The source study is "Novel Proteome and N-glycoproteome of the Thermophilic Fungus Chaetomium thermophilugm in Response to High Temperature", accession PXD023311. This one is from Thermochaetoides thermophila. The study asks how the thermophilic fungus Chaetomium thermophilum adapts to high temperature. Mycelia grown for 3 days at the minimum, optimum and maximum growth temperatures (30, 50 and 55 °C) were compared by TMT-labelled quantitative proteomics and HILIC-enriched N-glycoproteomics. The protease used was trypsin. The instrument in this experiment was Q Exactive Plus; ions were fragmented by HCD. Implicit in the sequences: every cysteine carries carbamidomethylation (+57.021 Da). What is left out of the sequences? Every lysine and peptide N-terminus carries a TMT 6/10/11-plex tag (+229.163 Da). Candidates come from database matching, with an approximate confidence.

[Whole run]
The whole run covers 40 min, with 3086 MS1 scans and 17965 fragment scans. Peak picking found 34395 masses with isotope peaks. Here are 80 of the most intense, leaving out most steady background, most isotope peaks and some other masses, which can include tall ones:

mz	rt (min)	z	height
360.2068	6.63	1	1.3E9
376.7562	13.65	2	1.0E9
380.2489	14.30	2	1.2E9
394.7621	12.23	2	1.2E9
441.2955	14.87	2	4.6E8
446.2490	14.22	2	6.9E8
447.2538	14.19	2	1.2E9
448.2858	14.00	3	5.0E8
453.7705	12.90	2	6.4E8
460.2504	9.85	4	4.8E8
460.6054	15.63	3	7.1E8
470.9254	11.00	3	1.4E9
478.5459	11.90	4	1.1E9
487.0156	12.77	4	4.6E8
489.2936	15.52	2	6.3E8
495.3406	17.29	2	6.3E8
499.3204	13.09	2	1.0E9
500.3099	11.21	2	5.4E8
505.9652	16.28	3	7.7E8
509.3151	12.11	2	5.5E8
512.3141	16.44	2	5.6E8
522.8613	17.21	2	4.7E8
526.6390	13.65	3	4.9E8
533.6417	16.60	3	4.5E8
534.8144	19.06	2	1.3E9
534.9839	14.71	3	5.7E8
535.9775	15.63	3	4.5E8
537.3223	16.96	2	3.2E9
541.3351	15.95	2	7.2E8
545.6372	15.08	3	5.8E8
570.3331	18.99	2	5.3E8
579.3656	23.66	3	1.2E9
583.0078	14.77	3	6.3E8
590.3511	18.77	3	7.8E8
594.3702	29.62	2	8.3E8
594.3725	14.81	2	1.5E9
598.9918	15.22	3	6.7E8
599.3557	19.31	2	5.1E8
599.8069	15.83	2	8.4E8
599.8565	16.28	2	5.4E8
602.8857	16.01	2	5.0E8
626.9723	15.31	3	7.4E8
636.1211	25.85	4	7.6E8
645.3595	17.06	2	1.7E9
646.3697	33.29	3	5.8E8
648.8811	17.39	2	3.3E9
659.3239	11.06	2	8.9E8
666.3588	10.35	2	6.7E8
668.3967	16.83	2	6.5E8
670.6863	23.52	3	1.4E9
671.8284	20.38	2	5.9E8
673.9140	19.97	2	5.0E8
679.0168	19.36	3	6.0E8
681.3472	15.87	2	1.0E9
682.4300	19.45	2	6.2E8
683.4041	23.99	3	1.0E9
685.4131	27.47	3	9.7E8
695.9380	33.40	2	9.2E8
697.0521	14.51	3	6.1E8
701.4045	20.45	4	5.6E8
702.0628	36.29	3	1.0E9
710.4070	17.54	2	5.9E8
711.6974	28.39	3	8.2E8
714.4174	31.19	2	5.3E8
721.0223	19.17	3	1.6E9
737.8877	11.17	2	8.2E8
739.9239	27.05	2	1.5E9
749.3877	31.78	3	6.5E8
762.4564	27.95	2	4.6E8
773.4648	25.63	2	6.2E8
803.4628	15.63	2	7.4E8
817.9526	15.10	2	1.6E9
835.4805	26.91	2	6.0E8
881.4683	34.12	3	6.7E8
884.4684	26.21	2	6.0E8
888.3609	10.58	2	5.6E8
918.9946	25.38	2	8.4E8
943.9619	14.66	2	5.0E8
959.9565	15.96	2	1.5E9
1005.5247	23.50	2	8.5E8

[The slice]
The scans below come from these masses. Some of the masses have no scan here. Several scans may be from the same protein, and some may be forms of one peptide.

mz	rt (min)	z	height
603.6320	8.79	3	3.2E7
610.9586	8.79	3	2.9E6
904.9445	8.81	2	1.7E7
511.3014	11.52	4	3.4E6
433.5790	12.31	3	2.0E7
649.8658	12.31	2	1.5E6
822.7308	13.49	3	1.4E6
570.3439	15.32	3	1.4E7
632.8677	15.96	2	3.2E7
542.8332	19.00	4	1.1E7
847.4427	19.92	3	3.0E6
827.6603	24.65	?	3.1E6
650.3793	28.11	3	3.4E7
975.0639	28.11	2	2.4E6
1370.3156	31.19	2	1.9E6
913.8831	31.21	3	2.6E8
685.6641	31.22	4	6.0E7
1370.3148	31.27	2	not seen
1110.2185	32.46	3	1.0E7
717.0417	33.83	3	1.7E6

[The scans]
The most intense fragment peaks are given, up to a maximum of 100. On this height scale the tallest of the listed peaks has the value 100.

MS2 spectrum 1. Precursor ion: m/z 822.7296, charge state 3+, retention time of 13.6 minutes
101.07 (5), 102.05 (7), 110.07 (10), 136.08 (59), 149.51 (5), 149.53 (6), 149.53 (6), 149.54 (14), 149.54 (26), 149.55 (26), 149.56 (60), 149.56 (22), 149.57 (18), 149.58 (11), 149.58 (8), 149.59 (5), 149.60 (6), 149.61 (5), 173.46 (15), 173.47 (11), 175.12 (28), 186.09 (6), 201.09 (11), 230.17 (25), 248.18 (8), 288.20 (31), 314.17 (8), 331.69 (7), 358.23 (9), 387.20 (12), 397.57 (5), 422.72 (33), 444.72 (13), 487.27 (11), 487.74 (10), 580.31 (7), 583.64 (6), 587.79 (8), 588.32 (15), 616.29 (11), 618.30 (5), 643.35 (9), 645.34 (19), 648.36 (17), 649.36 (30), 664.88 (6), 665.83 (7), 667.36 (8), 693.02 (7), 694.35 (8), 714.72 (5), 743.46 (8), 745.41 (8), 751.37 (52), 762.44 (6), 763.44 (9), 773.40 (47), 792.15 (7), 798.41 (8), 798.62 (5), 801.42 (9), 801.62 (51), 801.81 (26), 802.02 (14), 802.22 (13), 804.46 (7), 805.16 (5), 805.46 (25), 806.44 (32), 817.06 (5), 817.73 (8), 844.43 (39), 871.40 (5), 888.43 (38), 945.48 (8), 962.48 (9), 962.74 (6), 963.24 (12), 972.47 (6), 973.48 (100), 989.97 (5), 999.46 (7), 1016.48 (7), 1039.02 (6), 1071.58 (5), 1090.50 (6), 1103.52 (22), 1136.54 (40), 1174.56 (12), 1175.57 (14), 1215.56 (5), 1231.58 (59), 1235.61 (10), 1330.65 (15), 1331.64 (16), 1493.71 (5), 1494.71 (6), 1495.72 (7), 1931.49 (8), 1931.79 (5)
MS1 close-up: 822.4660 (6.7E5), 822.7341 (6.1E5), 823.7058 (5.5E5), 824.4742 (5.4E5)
Suggested sequence: QETGQAEYVGASQHGNYEIR
Match probability: 99%
From: Secreted protein (CTHT_0049140, G0SB73, Chaetomium thermophilum)
Peak assignments: 101.07 [immonium Q], 102.05 [immonium E], 110.07 [immonium H], 136.08 [immonium Y], 175.12 [y1], 186.09 [GQ internal], 201.09 [AE internal], 230.17 [whole tag], 288.20 [y2], 358.23 [b1], 444.72 [y7²⁺], 487.27 [b2], 580.31 [y4], 587.79 [y10²⁺], 588.32 [b3], 616.29 [y11²⁺], 645.34 [b4], 665.83 [y12²⁺], 694.35 [y5], 745.41 [a5], 751.37 [y6], 773.40 [b5], 817.06 [prec-NH3³⁺], 844.43 [b6], 871.40 [y7-NH3], 888.43 [y7], 945.48 [a7], 973.48 [b7], 999.46 [y8-NH3], 1016.48 [y8], 1103.52 [y9], 1136.54 [b8], 1174.56 [y10], 1175.57 [y10 13C], 1231.58 [y11], 1235.61 [b9], 1330.65 [y12], 1331.64 [y12 13C], 1493.71 [y13], 1494.71 [y13 13C], 1495.72 [y13 13C2]

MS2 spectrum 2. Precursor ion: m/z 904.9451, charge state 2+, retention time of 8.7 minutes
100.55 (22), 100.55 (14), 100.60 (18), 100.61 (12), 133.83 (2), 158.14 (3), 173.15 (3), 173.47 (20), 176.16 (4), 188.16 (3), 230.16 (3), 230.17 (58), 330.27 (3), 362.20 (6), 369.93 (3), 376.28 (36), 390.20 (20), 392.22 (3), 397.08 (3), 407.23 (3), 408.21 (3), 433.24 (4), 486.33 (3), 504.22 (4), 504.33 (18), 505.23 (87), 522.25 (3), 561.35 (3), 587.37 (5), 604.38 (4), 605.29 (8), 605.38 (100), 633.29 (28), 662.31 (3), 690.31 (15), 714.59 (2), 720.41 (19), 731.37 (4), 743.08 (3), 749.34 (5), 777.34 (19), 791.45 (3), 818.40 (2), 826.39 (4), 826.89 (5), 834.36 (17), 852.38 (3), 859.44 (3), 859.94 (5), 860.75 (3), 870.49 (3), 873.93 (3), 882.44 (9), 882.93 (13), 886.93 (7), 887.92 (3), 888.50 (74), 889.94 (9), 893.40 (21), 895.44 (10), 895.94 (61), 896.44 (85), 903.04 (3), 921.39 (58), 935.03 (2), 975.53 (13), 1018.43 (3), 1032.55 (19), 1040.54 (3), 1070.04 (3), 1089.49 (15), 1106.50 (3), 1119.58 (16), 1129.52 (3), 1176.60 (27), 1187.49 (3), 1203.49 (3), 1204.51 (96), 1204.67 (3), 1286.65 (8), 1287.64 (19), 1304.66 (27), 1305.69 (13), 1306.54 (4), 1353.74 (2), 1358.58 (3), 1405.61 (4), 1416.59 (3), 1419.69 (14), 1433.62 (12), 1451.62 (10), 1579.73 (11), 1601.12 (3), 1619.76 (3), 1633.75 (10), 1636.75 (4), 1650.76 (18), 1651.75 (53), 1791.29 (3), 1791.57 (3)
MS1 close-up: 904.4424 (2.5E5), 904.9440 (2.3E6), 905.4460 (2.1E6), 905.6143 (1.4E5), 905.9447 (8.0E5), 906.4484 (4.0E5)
Suggested sequence: CDQGSGSPADTQK
Match probability: 99%
From: Uncharacterized protein (CTHT_0053570, G0SDZ7, Chaetomium thermophilum)
Peak assignments: 230.17 [whole tag], 362.20 [a1], 376.28 [y1], 390.20 [b1], 486.33 [y2-H2O], 504.33 [y2], 505.23 [b2], 587.37 [y3-H2O], 605.29 [a3], 605.38 [y3], 633.29 [b3], 662.31 [a4], 690.31 [b4], 720.41 [y4], 749.34 [a5], 777.34 [b5], 791.45 [y5], 834.36 [b6], 870.49 [y6-H2O], 888.50 [y6], 893.40 [a7], 895.94 [prec-H2O²⁺], 896.44 [prec-NH3²⁺], 921.39 [b7], 975.53 [y7], 1032.55 [y8], 1089.49 [b9], 1119.58 [y9], 1176.60 [y10], 1187.49 [b10-NH3], 1204.51 [b10], 1286.65 [y11-H2O], 1287.64 [y11-NH3], 1304.66 [y11], 1416.59 [b12-NH3], 1419.69 [y12], 1433.62 [b12]

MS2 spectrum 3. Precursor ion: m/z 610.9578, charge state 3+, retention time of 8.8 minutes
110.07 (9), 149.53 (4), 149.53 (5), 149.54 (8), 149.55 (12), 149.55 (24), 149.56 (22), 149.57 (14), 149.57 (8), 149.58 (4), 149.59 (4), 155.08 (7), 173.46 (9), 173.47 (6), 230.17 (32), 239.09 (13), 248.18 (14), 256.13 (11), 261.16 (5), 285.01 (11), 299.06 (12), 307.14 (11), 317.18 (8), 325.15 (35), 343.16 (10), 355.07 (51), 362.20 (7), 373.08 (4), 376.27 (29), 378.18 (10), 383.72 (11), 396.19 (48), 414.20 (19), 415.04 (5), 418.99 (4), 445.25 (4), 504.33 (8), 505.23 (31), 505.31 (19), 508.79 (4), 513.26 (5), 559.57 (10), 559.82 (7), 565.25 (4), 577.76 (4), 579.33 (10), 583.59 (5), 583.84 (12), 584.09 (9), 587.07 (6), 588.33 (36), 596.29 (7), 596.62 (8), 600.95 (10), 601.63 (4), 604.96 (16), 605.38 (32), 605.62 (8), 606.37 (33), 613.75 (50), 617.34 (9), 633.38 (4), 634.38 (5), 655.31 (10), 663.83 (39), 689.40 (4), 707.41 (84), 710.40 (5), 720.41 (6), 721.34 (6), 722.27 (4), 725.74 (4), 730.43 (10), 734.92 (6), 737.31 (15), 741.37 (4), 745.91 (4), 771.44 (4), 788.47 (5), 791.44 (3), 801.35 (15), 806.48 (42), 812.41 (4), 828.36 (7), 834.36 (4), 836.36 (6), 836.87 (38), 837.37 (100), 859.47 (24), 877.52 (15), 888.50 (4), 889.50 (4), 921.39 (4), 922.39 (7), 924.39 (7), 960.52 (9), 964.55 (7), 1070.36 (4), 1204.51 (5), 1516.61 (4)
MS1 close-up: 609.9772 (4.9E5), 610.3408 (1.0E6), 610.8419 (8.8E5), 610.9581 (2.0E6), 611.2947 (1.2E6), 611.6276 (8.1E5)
Suggested sequence: unknown

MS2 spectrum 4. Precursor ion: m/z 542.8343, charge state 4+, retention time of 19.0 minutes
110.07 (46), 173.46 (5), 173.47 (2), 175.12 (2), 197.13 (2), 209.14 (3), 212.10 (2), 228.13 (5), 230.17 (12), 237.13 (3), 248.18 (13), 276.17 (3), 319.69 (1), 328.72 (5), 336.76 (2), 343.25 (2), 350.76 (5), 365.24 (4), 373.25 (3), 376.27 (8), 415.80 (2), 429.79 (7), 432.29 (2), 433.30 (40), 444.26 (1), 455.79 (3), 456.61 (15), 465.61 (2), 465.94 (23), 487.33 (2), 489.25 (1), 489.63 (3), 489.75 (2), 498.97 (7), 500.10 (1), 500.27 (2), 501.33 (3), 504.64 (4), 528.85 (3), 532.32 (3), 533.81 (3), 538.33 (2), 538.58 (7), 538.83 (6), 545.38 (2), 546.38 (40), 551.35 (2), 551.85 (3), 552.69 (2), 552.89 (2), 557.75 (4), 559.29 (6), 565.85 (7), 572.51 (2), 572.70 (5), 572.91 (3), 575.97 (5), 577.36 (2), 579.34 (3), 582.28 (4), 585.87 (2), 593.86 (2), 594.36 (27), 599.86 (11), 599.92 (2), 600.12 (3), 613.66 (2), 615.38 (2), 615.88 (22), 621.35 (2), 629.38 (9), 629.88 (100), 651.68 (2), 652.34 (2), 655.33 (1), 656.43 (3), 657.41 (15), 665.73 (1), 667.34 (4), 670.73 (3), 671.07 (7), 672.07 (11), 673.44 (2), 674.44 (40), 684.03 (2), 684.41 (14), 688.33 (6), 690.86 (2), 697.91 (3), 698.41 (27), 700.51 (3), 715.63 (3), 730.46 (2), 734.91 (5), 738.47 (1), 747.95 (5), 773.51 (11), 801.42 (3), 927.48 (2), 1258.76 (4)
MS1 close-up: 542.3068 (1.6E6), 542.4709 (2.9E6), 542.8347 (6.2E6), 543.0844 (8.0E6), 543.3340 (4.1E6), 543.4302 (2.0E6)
Suggested sequence: LKPGFEGAHVQLGK
Match probability: 99%
From: Tetratricopeptide repeat and J domain-containing co-chaperone DNJ1 (CTHT_0048310, G0SAZ2, Chaetomium thermophilum)
Peak assignments: 110.07 [immonium H], 209.14 [HV-CO internal], 228.13 [VQ internal], 230.17 [whole tag], 237.13 [HV internal], 343.25 [b1], 350.76 [b2²⁺], 376.27 [y1], 433.30 [y2], 455.79 [y6²⁺], 465.94 [b9³⁺], 498.97 [b10³⁺], 501.33 [b5²⁺], 538.33 [prec-H2O⁴⁺], 538.58 [prec-NH3⁴⁺], 538.83 [prec-NH3⁴⁺ 13C], 546.38 [y3], 565.85 [b6²⁺], 579.34 [b12³⁺], 594.36 [b7²⁺], 629.88 [b8²⁺], 656.43 [y4-H2O], 657.41 [y4-NH3], 674.44 [y4], 698.41 [b9²⁺], 700.51 [b2], 734.91 [y12²⁺], 747.95 [b10²⁺], 773.51 [y5], 1258.76 [b8]

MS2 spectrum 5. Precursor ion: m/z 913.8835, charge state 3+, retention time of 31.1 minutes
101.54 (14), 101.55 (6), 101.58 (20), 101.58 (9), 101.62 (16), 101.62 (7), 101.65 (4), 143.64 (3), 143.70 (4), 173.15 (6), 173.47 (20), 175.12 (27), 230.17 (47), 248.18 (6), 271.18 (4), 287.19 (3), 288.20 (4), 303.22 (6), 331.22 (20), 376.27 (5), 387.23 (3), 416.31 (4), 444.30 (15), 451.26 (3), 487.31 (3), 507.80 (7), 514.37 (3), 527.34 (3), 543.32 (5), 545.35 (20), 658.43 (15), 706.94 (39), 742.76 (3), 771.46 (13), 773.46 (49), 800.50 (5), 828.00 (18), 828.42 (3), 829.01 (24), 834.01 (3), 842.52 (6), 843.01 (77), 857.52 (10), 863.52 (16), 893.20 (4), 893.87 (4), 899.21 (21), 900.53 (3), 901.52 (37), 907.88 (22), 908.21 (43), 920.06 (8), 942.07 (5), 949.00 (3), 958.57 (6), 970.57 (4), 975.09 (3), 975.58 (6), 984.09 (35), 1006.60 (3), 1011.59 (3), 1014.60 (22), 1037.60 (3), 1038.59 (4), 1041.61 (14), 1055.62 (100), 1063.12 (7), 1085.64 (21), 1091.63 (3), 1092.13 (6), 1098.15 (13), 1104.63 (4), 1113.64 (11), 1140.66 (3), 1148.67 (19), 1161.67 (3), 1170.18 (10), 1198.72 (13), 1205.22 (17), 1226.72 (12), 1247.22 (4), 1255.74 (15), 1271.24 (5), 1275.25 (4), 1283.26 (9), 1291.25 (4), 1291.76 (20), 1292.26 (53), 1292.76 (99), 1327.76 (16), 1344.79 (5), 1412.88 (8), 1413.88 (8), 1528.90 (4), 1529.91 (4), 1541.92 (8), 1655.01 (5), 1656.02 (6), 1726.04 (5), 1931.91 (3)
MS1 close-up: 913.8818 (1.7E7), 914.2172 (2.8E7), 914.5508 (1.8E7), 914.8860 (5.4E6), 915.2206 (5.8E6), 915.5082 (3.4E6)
Suggested sequence: TLTLDQLALEKPTGANTLLLR
Match probability: 99%
From: Ribosomal protein L18-like protein (CTHT_0045230, G0S9B5, Chaetomium thermophilum)
Peak assignments: 175.12 [y1], 230.17 [whole tag], 271.18 [y2-NH3], 288.20 [y2], 303.22 [a1], 331.22 [b1], 416.31 [a2], 444.30 [b2], 487.31 [EK internal], 514.37 [y4], 527.34 [b3-H2O], 545.35 [b3], 658.43 [b4], 706.94 [y11²⁺], 771.46 [y12²⁺], 773.46 [b5], 800.50 [y7], 828.00 [y13²⁺], 834.01 [b11-H2O²⁺], 843.01 [b11²⁺], 857.52 [y8], 863.52 [y14²⁺], 901.52 [b6], 907.88 [prec-H2O³⁺], 908.21 [prec-NH3³⁺], 920.06 [y15²⁺], 942.07 [b13²⁺], 958.57 [y9], 970.57 [b14²⁺], 975.09 [y16-H2O²⁺], 975.58 [y16-NH3²⁺], 984.09 [y16²⁺], 1014.60 [b7], 1037.60 [y10-H2O], 1038.59 [y10-NH3], 1041.61 [y17²⁺], 1055.62 [y10], 1063.12 [b16²⁺], 1085.64 [b8], 1098.15 [y18²⁺], 1104.63 [b17-H2O²⁺], 1113.64 [b17²⁺], 1148.67 [y19²⁺], 1161.67 [b18-NH3²⁺], 1170.18 [b18²⁺], 1198.72 [b9], 1205.22 [y20²⁺], 1226.72 [b19²⁺], 1283.26 [b20²⁺], 1327.76 [b10], 1412.88 [y11], 1413.88 [y11 13C], 1541.92 [y12], 1655.01 [y13], 1656.02 [y13 13C], 1726.04 [y14]

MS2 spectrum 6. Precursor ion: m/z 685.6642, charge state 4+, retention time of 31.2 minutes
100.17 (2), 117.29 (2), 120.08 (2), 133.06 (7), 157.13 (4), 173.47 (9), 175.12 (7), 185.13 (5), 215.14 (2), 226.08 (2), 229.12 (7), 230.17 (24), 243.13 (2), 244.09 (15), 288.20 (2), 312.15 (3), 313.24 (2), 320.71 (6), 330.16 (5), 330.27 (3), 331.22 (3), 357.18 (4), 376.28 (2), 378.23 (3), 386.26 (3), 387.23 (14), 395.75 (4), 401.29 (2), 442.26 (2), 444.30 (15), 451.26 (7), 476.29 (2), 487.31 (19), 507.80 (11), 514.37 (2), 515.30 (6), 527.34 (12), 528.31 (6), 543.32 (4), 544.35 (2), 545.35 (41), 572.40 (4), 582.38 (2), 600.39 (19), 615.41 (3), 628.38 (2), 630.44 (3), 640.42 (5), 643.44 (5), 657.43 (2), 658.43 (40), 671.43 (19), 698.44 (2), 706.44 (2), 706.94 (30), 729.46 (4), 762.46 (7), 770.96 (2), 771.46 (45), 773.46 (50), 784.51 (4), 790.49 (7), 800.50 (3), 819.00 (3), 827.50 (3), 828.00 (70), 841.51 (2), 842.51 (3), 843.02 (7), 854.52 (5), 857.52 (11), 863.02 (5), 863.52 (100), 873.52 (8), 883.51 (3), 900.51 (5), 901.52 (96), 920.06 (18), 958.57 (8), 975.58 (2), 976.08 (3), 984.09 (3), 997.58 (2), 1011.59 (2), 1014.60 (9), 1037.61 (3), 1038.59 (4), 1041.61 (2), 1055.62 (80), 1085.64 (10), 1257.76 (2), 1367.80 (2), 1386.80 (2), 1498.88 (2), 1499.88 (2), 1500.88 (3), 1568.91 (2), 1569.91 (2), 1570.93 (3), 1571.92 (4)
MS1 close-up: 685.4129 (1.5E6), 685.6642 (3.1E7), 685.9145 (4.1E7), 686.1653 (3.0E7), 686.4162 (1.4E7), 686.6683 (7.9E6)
Same neutral mass as scan 5, at another charge and at about the same time. Recurring here: that scan's y10, y11²⁺, y12²⁺, y13²⁺, y14²⁺, y15²⁺, y16²⁺ and y17²⁺.
Suggested sequence: TLTLDQLALEKPTGANTLLLR
Match probability: 99%
From: Ribosomal protein L18-like protein (CTHT_0045230, G0S9B5, Chaetomium thermophilum)
Peak assignments: 157.13 [LA-CO internal], 175.12 [y1], 185.13 [LA internal], 215.14 [LT internal], 229.12 [LD internal], 230.17 [whole tag], 243.13 [LE internal], 244.09 [DQ internal], 288.20 [y2], 312.15 [TLD-H2O internal], 330.16 [TLD internal], 331.22 [b1], 357.18 [LDQ internal], 401.29 [y3], 444.30 [b2], 487.31 [EK internal], 514.37 [y4], 527.34 [b3-H2O], 545.35 [b3], 582.38 [LEK-H2O internal], 600.39 [LEK internal], 615.41 [y5], 630.44 [a4], 640.42 [b4-H2O], 658.43 [b4], 671.43 [ALEK internal], 706.94 [y11²⁺], 729.46 [y6], 762.46 [y12-H2O²⁺], 771.46 [y12²⁺], 773.46 [b5], 800.50 [y7], 819.00 [y13-H2O²⁺], 828.00 [y13²⁺], 843.02 [b11²⁺], 854.52 [y14-H2O²⁺], 857.52 [y8], 863.52 [y14²⁺], 873.52 [a6], 883.51 [b6-H2O], 901.52 [b6], 920.06 [y15²⁺], 958.57 [y9], 975.58 [y16-NH3²⁺], 976.08 [y16-NH3²⁺ 13C], 984.09 [y16²⁺], 997.58 [b7-NH3], 1014.60 [b7], 1037.61 [y10-H2O], 1038.59 [y10-NH3], 1041.61 [y17²⁺], 1055.62 [y10], 1085.64 [b8]

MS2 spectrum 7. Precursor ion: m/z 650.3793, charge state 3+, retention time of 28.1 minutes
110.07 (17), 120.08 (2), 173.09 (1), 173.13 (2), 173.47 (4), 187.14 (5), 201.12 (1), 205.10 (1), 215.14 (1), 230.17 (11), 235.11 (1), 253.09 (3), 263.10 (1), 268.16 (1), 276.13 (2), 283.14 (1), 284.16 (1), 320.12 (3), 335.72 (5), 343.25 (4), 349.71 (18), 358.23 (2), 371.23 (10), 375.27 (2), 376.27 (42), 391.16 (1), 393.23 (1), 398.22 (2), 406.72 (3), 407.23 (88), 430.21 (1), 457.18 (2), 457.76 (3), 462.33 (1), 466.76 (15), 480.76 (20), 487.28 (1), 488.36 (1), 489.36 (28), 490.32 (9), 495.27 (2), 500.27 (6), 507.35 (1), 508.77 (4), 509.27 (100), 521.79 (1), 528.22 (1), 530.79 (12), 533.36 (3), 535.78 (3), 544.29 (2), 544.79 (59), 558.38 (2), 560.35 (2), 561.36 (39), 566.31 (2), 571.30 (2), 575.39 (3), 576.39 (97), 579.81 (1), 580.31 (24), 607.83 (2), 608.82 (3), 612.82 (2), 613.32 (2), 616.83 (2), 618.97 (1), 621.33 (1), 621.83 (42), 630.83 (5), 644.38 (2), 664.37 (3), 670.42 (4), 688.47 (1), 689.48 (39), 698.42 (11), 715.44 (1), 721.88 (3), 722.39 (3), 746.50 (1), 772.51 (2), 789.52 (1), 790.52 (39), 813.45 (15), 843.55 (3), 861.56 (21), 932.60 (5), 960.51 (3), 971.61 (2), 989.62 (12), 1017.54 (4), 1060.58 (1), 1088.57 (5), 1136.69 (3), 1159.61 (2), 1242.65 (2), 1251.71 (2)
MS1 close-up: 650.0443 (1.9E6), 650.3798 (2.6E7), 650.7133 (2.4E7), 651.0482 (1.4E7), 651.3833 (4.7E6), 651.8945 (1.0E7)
Suggested sequence: LFAHDFGAATISIK
Match probability: 99%
From: Secreted protein (CTHT_0049140, G0SB73, Chaetomium thermophilum)
Peak assignments: 110.07 [immonium H], 120.08 [immonium F], 173.09 [AT internal], 173.13 [IS-CO internal], 187.14 [TI-CO internal], 201.12 [IS internal], 205.10 [FG internal], 215.14 [TI internal], 230.17 [whole tag], 235.11 [DF-CO internal], 253.09 [HD internal], 263.10 [DF internal], 276.13 [FGA internal], 320.12 [DFG internal], 343.25 [b1], 349.71 [b4²⁺], 376.27 [y1], 391.16 [DFGA internal], 398.22 [b5-H2O²⁺], 407.23 [b5²⁺], 457.18 [HDFG internal], 462.33 [a2], 480.76 [b6²⁺], 487.28 [y12³⁺], 489.36 [y2], 490.32 [b2], 500.27 [b7-H2O²⁺], 509.27 [b7²⁺], 533.36 [a3], 535.78 [b8-H2O²⁺], 544.79 [b8²⁺], 558.38 [y3-H2O], 561.36 [b3], 571.30 [b9-H2O²⁺], 576.39 [y3], 580.31 [b9²⁺], 621.83 [b10-H2O²⁺], 630.83 [b10²⁺], 644.38 [prec-H2O³⁺], 670.42 [a4], 689.48 [y4], 698.42 [b4], 721.88 [b12-H2O²⁺], 722.39 [b12-H2O²⁺ 13C], 772.51 [y5-H2O], 790.52 [y5], 813.45 [b5], 843.55 [y6-H2O], 861.56 [y6], 932.60 [y7], 960.51 [b6], 971.61 [y8-H2O], 989.62 [y8], 1017.54 [b7], 1060.58 [a8], 1088.57 [b8], 1136.69 [y9], 1159.61 [b9], 1242.65 [b10-H2O], 1251.71 [y10]

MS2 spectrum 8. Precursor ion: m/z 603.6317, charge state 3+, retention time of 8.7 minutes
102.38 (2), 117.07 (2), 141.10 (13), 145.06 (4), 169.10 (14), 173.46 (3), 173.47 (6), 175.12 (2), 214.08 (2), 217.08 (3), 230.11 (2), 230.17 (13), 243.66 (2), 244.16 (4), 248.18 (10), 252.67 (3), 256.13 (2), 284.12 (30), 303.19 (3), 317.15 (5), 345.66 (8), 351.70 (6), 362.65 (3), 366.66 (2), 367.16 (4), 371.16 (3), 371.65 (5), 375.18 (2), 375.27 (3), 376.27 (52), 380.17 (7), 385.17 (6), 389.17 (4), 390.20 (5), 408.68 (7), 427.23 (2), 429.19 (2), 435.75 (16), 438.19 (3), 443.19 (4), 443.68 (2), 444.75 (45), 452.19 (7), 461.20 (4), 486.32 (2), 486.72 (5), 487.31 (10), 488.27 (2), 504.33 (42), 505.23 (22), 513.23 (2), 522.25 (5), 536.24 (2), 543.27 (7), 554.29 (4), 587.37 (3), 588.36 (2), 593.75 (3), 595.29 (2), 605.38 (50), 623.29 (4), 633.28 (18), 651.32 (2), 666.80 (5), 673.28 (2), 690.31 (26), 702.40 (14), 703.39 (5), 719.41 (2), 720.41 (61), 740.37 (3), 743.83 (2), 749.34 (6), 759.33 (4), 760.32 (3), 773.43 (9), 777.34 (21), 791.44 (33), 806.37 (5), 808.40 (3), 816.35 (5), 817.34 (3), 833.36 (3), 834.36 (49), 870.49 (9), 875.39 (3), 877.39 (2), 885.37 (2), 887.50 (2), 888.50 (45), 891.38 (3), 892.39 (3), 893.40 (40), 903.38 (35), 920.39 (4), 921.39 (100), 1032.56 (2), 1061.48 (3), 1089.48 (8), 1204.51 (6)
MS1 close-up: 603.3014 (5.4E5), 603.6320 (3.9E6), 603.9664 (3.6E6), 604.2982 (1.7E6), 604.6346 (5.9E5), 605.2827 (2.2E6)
Same neutral mass as scan 2, at another charge and at about the same time. Recurring here: scan 2's b10, y1, y2, y3, y4, y5, y6 and y8.
Suggested sequence: CDQGSGSPADTQK
Match probability: 99%
From: Uncharacterized protein (CTHT_0053570, G0SDZ7, Chaetomium thermophilum)
Peak assignments: 117.07 [GS-CO internal], 141.10 [PA-CO internal], 145.06 [GS internal], 169.10 [PA internal], 217.08 [DT internal], 230.11 [TQ internal], 230.17 [whole tag], 244.16 [y2-NH3²⁺], 252.67 [y2²⁺], 256.13 [SPA internal], 284.12 [PAD internal], 303.19 [y3²⁺], 351.70 [y4-H2O²⁺], 371.16 [SPAD internal], 376.27 [y1], 385.17 [PADT internal], 390.20 [b1], 435.75 [y6-H2O²⁺], 444.75 [y6²⁺], 486.32 [y2-H2O], 487.31 [y2-NH3], 488.27 [y7²⁺], 504.33 [y2], 505.23 [b2], 513.23 [PADTQ internal], 587.37 [y3-H2O], 588.36 [y3-NH3], 605.38 [y3], 633.28 [b3], 673.28 [b4-NH3], 690.31 [b4], 702.40 [y4-H2O], 720.41 [y4], 749.34 [a5], 759.33 [b5-H2O], 760.32 [b5-NH3], 773.43 [y5-H2O], 777.34 [b5], 791.44 [y5], 806.37 [a6], 816.35 [b6-H2O], 817.34 [b6-NH3], 834.36 [b6], 870.49 [y6-H2O], 888.50 [y6], 893.40 [a7], 903.38 [b7-H2O], 921.39 [b7], 1032.56 [y8], 1061.48 [a9], 1089.48 [b9], 1204.51 [b10]

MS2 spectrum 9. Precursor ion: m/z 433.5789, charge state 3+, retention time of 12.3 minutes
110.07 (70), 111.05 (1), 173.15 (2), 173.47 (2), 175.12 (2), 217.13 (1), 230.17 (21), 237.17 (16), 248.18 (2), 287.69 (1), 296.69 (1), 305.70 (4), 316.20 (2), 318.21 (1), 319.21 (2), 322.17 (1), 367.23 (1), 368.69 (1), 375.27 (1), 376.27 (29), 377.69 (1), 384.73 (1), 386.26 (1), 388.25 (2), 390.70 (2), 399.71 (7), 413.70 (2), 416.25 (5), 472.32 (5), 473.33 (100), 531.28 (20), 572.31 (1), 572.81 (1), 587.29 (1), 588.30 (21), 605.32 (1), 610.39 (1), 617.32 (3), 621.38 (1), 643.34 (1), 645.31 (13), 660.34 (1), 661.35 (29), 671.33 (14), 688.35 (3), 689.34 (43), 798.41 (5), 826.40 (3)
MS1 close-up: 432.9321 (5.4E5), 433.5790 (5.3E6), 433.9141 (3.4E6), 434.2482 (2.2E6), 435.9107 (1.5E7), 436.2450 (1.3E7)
Suggested sequence: WDGTHPK
Match probability: 99%
From: Secreted protein (CTHT_0049140, G0SB73, Chaetomium thermophilum)
Peak assignments: 110.07 [immonium H], 230.17 [whole tag], 237.17 [y2²⁺], 305.70 [y3²⁺], 376.27 [y1], 384.73 [y5²⁺], 388.25 [a1], 413.70 [b5²⁺], 416.25 [b1], 473.33 [y2], 531.28 [b2], 588.30 [b3], 610.39 [y3], 661.35 [a4], 671.33 [b4-H2O], 689.34 [b4], 798.41 [a5], 826.40 [b5]

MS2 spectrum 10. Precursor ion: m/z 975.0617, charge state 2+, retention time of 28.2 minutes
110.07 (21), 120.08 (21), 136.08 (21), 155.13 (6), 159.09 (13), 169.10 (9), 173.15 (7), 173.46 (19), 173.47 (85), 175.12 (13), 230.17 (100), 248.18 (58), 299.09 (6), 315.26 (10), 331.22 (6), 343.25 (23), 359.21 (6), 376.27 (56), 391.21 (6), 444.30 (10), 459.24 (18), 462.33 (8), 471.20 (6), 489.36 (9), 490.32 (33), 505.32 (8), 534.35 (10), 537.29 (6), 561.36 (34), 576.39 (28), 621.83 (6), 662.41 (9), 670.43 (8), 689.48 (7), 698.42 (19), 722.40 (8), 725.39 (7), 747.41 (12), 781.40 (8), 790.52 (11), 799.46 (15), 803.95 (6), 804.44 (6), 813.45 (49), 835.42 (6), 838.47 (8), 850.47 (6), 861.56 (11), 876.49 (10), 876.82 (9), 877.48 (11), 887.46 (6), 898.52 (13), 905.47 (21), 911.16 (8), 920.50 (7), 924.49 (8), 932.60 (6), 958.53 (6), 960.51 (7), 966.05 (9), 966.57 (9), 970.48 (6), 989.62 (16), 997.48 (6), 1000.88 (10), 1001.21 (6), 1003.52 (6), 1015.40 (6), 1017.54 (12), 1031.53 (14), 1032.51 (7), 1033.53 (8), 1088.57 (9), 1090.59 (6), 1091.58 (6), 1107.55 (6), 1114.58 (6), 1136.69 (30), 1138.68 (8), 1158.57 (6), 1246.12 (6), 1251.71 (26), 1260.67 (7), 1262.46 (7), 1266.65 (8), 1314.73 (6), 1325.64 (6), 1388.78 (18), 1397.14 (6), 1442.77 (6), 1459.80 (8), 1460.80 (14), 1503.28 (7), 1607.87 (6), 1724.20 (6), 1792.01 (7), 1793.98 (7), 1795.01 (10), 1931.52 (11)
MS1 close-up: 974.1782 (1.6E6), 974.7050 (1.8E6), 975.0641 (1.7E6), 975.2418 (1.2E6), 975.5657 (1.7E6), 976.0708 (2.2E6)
Same neutral mass as scan 7, at another charge and at about the same time. The peaks in common include that scan's y3, y4, y5, y6, y7, y8, y9 and y10.
Suggested sequence: LFAHDFGAATISIK
Match probability: 99%
From: Secreted protein (CTHT_0049140, G0SB73, Chaetomium thermophilum)
Peak assignments: 110.07 [immonium H], 120.08 [immonium F], 230.17 [whole tag], 315.26 [a1], 343.25 [b1], 376.27 [y1], 462.33 [a2], 471.20 [FAHD internal], 489.36 [y2], 490.32 [b2], 561.36 [b3], 576.39 [y3], 621.83 [b10-H2O²⁺], 670.43 [a4], 689.48 [y4], 698.42 [b4], 790.52 [y5], 803.95 [y13²⁺], 813.45 [b5], 861.56 [y6], 932.60 [y7], 960.51 [b6], 966.05 [prec-H2O²⁺], 966.57 [prec-NH3²⁺], 989.62 [y8], 1017.54 [b7], 1088.57 [b8], 1136.69 [y9], 1251.71 [y10], 1260.67 [b10], 1388.78 [y11], 1442.77 [b12-H2O], 1459.80 [y12], 1460.80 [y12 13C]

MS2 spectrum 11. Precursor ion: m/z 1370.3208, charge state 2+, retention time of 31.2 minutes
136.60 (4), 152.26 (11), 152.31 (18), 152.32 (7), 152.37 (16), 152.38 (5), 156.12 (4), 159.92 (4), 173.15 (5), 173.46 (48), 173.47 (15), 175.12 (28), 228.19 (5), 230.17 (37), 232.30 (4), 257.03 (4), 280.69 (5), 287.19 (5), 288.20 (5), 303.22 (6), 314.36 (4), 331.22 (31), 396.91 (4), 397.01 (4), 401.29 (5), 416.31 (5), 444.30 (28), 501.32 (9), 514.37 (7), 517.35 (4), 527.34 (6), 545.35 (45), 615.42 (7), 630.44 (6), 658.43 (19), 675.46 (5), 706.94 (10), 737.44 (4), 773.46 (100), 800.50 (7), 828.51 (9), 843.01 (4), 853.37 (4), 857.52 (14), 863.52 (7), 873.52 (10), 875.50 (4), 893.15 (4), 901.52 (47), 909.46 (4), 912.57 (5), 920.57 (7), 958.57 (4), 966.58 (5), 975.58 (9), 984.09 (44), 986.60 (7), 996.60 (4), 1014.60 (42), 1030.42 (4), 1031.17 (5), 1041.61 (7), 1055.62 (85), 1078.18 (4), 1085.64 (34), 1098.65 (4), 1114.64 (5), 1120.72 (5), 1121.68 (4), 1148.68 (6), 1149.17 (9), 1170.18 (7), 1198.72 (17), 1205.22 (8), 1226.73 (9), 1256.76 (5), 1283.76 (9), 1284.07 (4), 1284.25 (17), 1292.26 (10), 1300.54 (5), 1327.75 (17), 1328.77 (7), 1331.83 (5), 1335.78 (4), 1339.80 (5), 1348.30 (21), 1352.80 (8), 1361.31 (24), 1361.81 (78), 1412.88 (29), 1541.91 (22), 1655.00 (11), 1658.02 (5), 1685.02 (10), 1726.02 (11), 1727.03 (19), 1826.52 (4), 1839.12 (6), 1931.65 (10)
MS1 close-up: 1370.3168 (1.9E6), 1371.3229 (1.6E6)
Same neutral mass as scan 6, at another charge and at about the same time. Recurring here: that scan's y7, y8, y9, y10, y11²⁺, y14²⁺, y16²⁺ and y17²⁺.
Suggested sequence: TLTLDQLALEKPTGANTLLLR
Match probability: 99%
From: Ribosomal protein L18-like protein (CTHT_0045230, G0S9B5, Chaetomium thermophilum)
Peak assignments: 175.12 [y1], 230.17 [whole tag], 288.20 [y2], 303.22 [a1], 331.22 [b1], 401.29 [y3], 416.31 [a2], 444.30 [b2], 514.37 [y4], 517.35 [a3], 527.34 [b3-H2O], 545.35 [b3], 615.42 [y5], 630.44 [a4], 658.43 [b4], 706.94 [y11²⁺], 773.46 [b5], 800.50 [y7], 843.01 [b11²⁺], 857.52 [y8], 863.52 [y14²⁺], 873.52 [a6], 901.52 [b6], 958.57 [y9], 975.58 [y16-NH3²⁺], 984.09 [y16²⁺], 986.60 [a7], 996.60 [b7-H2O], 1014.60 [b7], 1041.61 [y17²⁺], 1055.62 [y10], 1085.64 [b8], 1148.68 [y19²⁺], 1149.17 [y19²⁺ 13C], 1170.18 [b18²⁺], 1198.72 [b9], 1205.22 [y20²⁺], 1226.73 [b19²⁺], 1327.75 [b10], 1361.31 [prec-H2O²⁺], 1361.81 [prec-NH3²⁺], 1412.88 [y11], 1541.91 [y12], 1655.00 [y13], 1685.02 [b11], 1726.02 [y14], 1727.03 [y14 13C], 1839.12 [y15]

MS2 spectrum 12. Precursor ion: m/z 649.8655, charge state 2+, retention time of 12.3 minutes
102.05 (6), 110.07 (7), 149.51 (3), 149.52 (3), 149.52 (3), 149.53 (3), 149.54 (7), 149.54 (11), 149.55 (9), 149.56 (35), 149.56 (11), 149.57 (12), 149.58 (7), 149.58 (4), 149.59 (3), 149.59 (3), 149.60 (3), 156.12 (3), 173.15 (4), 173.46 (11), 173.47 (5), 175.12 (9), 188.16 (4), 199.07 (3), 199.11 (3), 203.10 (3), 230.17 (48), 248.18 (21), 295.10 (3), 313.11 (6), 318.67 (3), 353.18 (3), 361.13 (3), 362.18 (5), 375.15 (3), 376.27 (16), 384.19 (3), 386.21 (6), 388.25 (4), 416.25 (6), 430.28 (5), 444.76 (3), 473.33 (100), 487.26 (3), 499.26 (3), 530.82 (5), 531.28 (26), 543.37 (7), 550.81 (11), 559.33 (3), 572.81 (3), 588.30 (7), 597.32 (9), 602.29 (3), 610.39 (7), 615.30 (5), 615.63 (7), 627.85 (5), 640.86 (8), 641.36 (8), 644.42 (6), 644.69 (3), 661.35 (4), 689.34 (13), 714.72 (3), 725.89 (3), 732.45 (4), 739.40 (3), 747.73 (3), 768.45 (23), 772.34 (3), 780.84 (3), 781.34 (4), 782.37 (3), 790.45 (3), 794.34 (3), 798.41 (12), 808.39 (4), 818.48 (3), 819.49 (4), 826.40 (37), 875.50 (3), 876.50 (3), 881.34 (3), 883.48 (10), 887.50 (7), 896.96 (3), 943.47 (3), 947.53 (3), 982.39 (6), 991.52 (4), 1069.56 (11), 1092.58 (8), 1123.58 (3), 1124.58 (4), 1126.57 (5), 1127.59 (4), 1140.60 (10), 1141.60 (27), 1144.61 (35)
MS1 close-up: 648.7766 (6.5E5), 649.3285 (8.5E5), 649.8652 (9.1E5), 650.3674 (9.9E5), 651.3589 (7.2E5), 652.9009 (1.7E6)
Same neutral mass as scan 9, at another charge and at about the same time. Shared peaks include that scan's b1, b2, b4, b5, y1, y2 and y3.
Suggested sequence: WDGTHPK
Match probability: 99%
From: Secreted protein (CTHT_0049140, G0SB73, Chaetomium thermophilum)
Peak assignments: 110.07 [immonium H], 230.17 [whole tag], 376.27 [y1], 388.25 [a1], 416.25 [b1], 473.33 [y2], 531.28 [b2], 610.39 [y3], 640.86 [prec-H2O²⁺], 641.36 [prec-H2O²⁺ 13C], 661.35 [a4], 689.34 [b4], 768.45 [y5], 798.41 [a5], 808.39 [b5-H2O], 826.40 [b5], 883.48 [y6]

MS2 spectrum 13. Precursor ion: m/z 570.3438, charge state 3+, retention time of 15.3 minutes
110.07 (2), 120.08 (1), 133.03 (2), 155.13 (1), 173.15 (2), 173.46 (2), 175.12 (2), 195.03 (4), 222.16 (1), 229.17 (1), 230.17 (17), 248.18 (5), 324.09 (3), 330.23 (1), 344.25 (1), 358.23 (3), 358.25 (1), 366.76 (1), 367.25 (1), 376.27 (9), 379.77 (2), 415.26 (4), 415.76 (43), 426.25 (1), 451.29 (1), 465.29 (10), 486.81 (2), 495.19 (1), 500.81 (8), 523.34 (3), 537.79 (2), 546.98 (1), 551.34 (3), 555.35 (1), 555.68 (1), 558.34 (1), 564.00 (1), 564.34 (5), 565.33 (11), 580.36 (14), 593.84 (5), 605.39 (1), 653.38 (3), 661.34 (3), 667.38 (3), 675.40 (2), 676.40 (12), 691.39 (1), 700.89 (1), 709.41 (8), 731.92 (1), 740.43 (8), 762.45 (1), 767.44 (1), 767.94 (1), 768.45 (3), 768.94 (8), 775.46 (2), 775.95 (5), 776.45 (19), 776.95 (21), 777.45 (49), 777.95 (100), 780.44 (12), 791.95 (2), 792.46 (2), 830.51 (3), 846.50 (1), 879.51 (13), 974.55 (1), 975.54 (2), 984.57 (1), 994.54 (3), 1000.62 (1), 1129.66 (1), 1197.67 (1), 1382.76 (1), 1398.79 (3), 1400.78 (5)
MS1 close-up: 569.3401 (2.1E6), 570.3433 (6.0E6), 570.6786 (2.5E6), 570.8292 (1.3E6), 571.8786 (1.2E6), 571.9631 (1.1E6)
Suggested sequence: QKDVAEGFK
Match probability: 99%
From: D-amino-acid oxidase-like protein (CTHT_0037050, G0S7P3, Chaetomium thermophilum)
Peak assignments: 120.08 [immonium F], 230.17 [whole tag], 330.23 [a1], 358.23 [b1], 358.25 [b2²⁺], 376.27 [y1], 415.76 [b3²⁺], 465.29 [b4²⁺], 500.81 [b5²⁺], 523.34 [y2], 564.34 [prec-H2O³⁺], 565.33 [b6²⁺], 580.36 [y3], 593.84 [b7²⁺], 667.38 [b8²⁺], 676.40 [y8²⁺], 709.41 [y4], 780.44 [y5], 830.51 [b3], 879.51 [y6], 994.54 [y7], 1000.62 [b5], 1129.66 [b6]

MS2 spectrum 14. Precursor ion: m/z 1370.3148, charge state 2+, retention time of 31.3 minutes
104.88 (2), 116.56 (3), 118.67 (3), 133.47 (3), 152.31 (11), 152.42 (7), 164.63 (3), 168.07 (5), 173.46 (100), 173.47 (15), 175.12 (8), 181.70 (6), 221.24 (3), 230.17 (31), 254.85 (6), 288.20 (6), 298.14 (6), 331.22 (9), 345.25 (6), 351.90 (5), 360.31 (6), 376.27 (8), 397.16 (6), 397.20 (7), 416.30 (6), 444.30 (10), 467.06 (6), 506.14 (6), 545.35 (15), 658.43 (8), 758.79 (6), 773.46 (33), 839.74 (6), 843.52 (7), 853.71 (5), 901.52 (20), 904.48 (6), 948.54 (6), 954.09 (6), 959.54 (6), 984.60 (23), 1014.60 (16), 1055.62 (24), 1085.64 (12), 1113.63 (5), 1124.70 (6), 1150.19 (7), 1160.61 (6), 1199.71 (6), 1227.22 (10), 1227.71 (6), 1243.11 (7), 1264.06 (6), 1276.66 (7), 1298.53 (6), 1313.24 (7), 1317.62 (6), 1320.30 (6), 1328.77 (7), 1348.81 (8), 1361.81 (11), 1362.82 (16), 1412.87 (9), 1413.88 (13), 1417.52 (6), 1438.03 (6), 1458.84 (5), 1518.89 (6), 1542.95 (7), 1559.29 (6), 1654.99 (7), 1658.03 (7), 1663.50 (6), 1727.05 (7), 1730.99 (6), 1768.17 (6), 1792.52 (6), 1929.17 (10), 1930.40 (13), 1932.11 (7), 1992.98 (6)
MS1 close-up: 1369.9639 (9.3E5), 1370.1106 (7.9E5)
The same precursor as scan 11 and at about the same time. Shared peaks include scan 11's b6, b7, b8, y1, y2, y10, y11 and y13.
Suggested sequence: TLTLDQLALEKPTGANTLLLR
Match probability: 99%
From: Ribosomal protein L18-like protein (CTHT_0045230, G0S9B5, Chaetomium thermophilum)
Peak assignments: 175.12 [y1], 230.17 [whole tag], 288.20 [y2], 331.22 [b1], 416.30 [a2], 444.30 [b2], 545.35 [b3], 658.43 [b4], 773.46 [b5], 901.52 [b6], 1014.60 [b7], 1055.62 [y10], 1085.64 [b8], 1113.63 [b17²⁺], 1361.81 [prec-NH3²⁺], 1412.87 [y11], 1413.88 [y11 13C], 1654.99 [y13]

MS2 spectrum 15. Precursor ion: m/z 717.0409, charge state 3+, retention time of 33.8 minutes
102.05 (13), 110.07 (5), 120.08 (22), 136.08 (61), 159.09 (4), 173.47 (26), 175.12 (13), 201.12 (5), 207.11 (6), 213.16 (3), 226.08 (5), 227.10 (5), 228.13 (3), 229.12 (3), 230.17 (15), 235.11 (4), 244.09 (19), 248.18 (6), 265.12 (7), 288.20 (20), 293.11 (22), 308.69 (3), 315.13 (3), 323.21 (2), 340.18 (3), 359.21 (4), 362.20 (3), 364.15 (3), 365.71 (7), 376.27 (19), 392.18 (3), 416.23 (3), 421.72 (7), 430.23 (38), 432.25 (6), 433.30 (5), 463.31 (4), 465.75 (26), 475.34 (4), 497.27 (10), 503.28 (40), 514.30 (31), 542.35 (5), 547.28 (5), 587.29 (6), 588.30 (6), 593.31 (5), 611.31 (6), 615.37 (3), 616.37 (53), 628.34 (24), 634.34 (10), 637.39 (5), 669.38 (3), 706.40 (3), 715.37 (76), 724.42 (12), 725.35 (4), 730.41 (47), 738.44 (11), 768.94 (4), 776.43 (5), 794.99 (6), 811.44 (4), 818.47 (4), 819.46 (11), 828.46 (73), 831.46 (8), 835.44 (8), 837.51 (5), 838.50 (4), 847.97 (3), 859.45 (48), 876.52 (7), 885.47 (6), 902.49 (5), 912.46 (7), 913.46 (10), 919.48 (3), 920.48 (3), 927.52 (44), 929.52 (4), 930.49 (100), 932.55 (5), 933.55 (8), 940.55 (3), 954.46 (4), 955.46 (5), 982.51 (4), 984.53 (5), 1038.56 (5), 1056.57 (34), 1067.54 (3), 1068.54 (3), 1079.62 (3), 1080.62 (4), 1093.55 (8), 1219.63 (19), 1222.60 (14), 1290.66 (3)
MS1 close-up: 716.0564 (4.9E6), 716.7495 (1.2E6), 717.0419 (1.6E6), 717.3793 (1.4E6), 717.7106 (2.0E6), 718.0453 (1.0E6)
Suggested sequence: MAAINEAYEVLSNPELR
Match probability: 99%
From: Tetratricopeptide repeat and J domain-containing co-chaperone DNJ1 (CTHT_0048310, G0SAZ2, Chaetomium thermophilum)
Peak assignments: 102.05 [immonium E], 136.08 [immonium Y], 175.12 [y1], 201.12 [LS internal], 207.11 [AY-CO internal], 213.16 [VL internal], 226.08 [NE-H2O internal], 227.10 [PE internal], 228.13 [IN internal], 229.12 [EV internal], 230.17 [whole tag], 235.11 [AY internal], 244.09 [NE internal], 265.12 [YE-CO internal], 288.20 [y2], 293.11 [YE internal], 315.13 [NEA internal], 340.18 [PEL internal], 364.15 [EAY internal], 392.18 [YEV internal], 432.25 [b2], 497.27 [y4-NH3], 503.28 [b3], 514.30 [y4], 611.31 [y5-NH3], 616.37 [b4], 628.34 [y5], 715.37 [y6], 730.41 [b5], 828.46 [y7], 831.46 [a6], 859.45 [b6], 902.49 [a7], 913.46 [b7-NH3], 927.52 [y8], 930.49 [b7], 1038.56 [y9-H2O], 1056.57 [y9], 1093.55 [b8], 1219.63 [y10], 1222.60 [b9], 1290.66 [y11]

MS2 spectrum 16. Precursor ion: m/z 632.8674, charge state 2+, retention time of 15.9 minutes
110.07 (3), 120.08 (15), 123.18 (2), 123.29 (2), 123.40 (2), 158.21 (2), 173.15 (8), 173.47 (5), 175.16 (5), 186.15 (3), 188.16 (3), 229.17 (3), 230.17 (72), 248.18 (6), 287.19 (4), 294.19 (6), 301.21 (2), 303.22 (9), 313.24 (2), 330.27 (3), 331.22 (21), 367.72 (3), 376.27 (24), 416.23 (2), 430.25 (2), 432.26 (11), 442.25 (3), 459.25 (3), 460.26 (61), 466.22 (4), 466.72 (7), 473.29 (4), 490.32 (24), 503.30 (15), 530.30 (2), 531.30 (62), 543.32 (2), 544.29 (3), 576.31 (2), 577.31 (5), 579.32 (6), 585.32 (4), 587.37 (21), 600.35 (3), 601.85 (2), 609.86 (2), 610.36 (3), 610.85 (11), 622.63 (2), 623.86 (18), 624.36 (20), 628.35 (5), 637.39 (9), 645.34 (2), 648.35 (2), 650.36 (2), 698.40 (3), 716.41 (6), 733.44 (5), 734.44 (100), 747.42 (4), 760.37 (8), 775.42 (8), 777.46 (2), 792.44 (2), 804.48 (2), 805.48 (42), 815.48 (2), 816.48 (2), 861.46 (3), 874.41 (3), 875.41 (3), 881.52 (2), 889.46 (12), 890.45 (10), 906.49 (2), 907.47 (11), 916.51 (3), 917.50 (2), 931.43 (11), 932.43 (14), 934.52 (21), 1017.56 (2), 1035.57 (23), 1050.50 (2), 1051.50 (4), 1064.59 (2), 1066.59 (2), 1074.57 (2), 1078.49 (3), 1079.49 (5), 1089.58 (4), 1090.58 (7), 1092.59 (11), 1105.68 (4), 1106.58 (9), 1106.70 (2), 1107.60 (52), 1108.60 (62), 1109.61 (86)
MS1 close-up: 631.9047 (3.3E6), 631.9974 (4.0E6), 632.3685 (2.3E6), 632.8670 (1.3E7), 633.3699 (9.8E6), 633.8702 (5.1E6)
Suggested sequence: TEAPFNK
Match probability: 99%
From: Ribosomal protein L18-like protein (CTHT_0045230, G0S9B5, Chaetomium thermophilum)
Peak assignments: 120.08 [immonium F], 230.17 [whole tag], 303.22 [a1], 331.22 [b1], 367.72 [y4²⁺], 376.27 [y1], 432.26 [a2], 442.25 [b2-H2O], 459.25 [y6-NH3²⁺], 460.26 [b2], 473.29 [y2-NH3], 490.32 [y2], 503.30 [a3], 531.30 [b3], 623.86 [prec-H2O²⁺], 624.36 [prec-NH3²⁺], 628.35 [b4], 637.39 [y3], 734.44 [y4], 747.42 [a5], 775.42 [b5], 805.48 [y5], 861.46 [a6], 889.46 [b6], 916.51 [y6-H2O], 934.52 [y6]
Probably co-isolated: AENTDNGFVEPNK [z=3] - 430.25 [b2], 544.29 [b3], 587.37 [y3], 645.34 [b4], 716.41 [y4], 760.37 [b5], 815.48 [y5], 874.41 [b6], 931.43 [b7], 1078.49 [b8]

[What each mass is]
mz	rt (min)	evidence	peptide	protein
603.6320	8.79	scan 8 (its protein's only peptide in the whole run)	CDQGSGSPADTQK	Uncharacterized protein (G0SDZ7) (rests on one peptide)
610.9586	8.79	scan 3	unknown	-
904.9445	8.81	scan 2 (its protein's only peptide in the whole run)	CDQGSGSPADTQK	Uncharacterized protein (G0SDZ7) (rests on one peptide)
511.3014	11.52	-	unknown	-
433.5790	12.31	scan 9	WDGTHPK	Secreted protein (G0SB73)
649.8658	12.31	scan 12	WDGTHPK	Secreted protein (G0SB73)
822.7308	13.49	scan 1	QETGQAEYVGASQHGNYEIR	Secreted protein (G0SB73)
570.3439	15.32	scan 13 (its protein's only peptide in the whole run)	QKDVAEGFK	D-amino-acid oxidase-like protein (G0S7P3) (rests on one peptide)
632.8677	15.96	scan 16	TEAPFNK	Ribosomal protein L18-like protein (G0S9B5)
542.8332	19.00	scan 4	LKPGFEGAHVQLGK	Tetratricopeptide repeat and J domain-containing co-chaperone DNJ1 (G0SAZ2)
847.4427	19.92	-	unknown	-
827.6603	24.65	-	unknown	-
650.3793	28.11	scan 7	LFAHDFGAATISIK	Secreted protein (G0SB73)
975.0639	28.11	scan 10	LFAHDFGAATISIK	Secreted protein (G0SB73)
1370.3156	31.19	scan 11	TLTLDQLALEKPTGANTLLLR	Ribosomal protein L18-like protein (G0S9B5)
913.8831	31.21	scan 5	TLTLDQLALEKPTGANTLLLR	Ribosomal protein L18-like protein (G0S9B5)
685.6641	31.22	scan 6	TLTLDQLALEKPTGANTLLLR	Ribosomal protein L18-like protein (G0S9B5)
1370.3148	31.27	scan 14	TLTLDQLALEKPTGANTLLLR	Ribosomal protein L18-like protein (G0S9B5)
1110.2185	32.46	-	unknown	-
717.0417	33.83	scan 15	MAAINEAYEVLSNPELR	Tetratricopeptide repeat and J domain-containing co-chaperone DNJ1 (G0SAZ2)

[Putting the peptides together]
- Scans 1, 7, 9, 10 and 12: 3 peptides of Secreted protein (CTHT_0049140, G0SB73, Chaetomium thermophilum). These scans cover residues 146-165, 172-178 and 228-241 of its 273 residues.
- Scans 4 and 15: 2 peptides of Tetratricopeptide repeat and J domain-containing co-chaperone DNJ1 (CTHT_0048310, G0SAZ2, Chaetomium thermophilum). These scans cover residues 98-111 and 449-465 of its 526 residues.
- Scans 5, 6, 11, 14 and 16: 2 peptides of Ribosomal protein L18-like protein (CTHT_0045230, G0S9B5, Chaetomium thermophilum). These scans cover residues 68-74 and 148-168 of its 213 residues.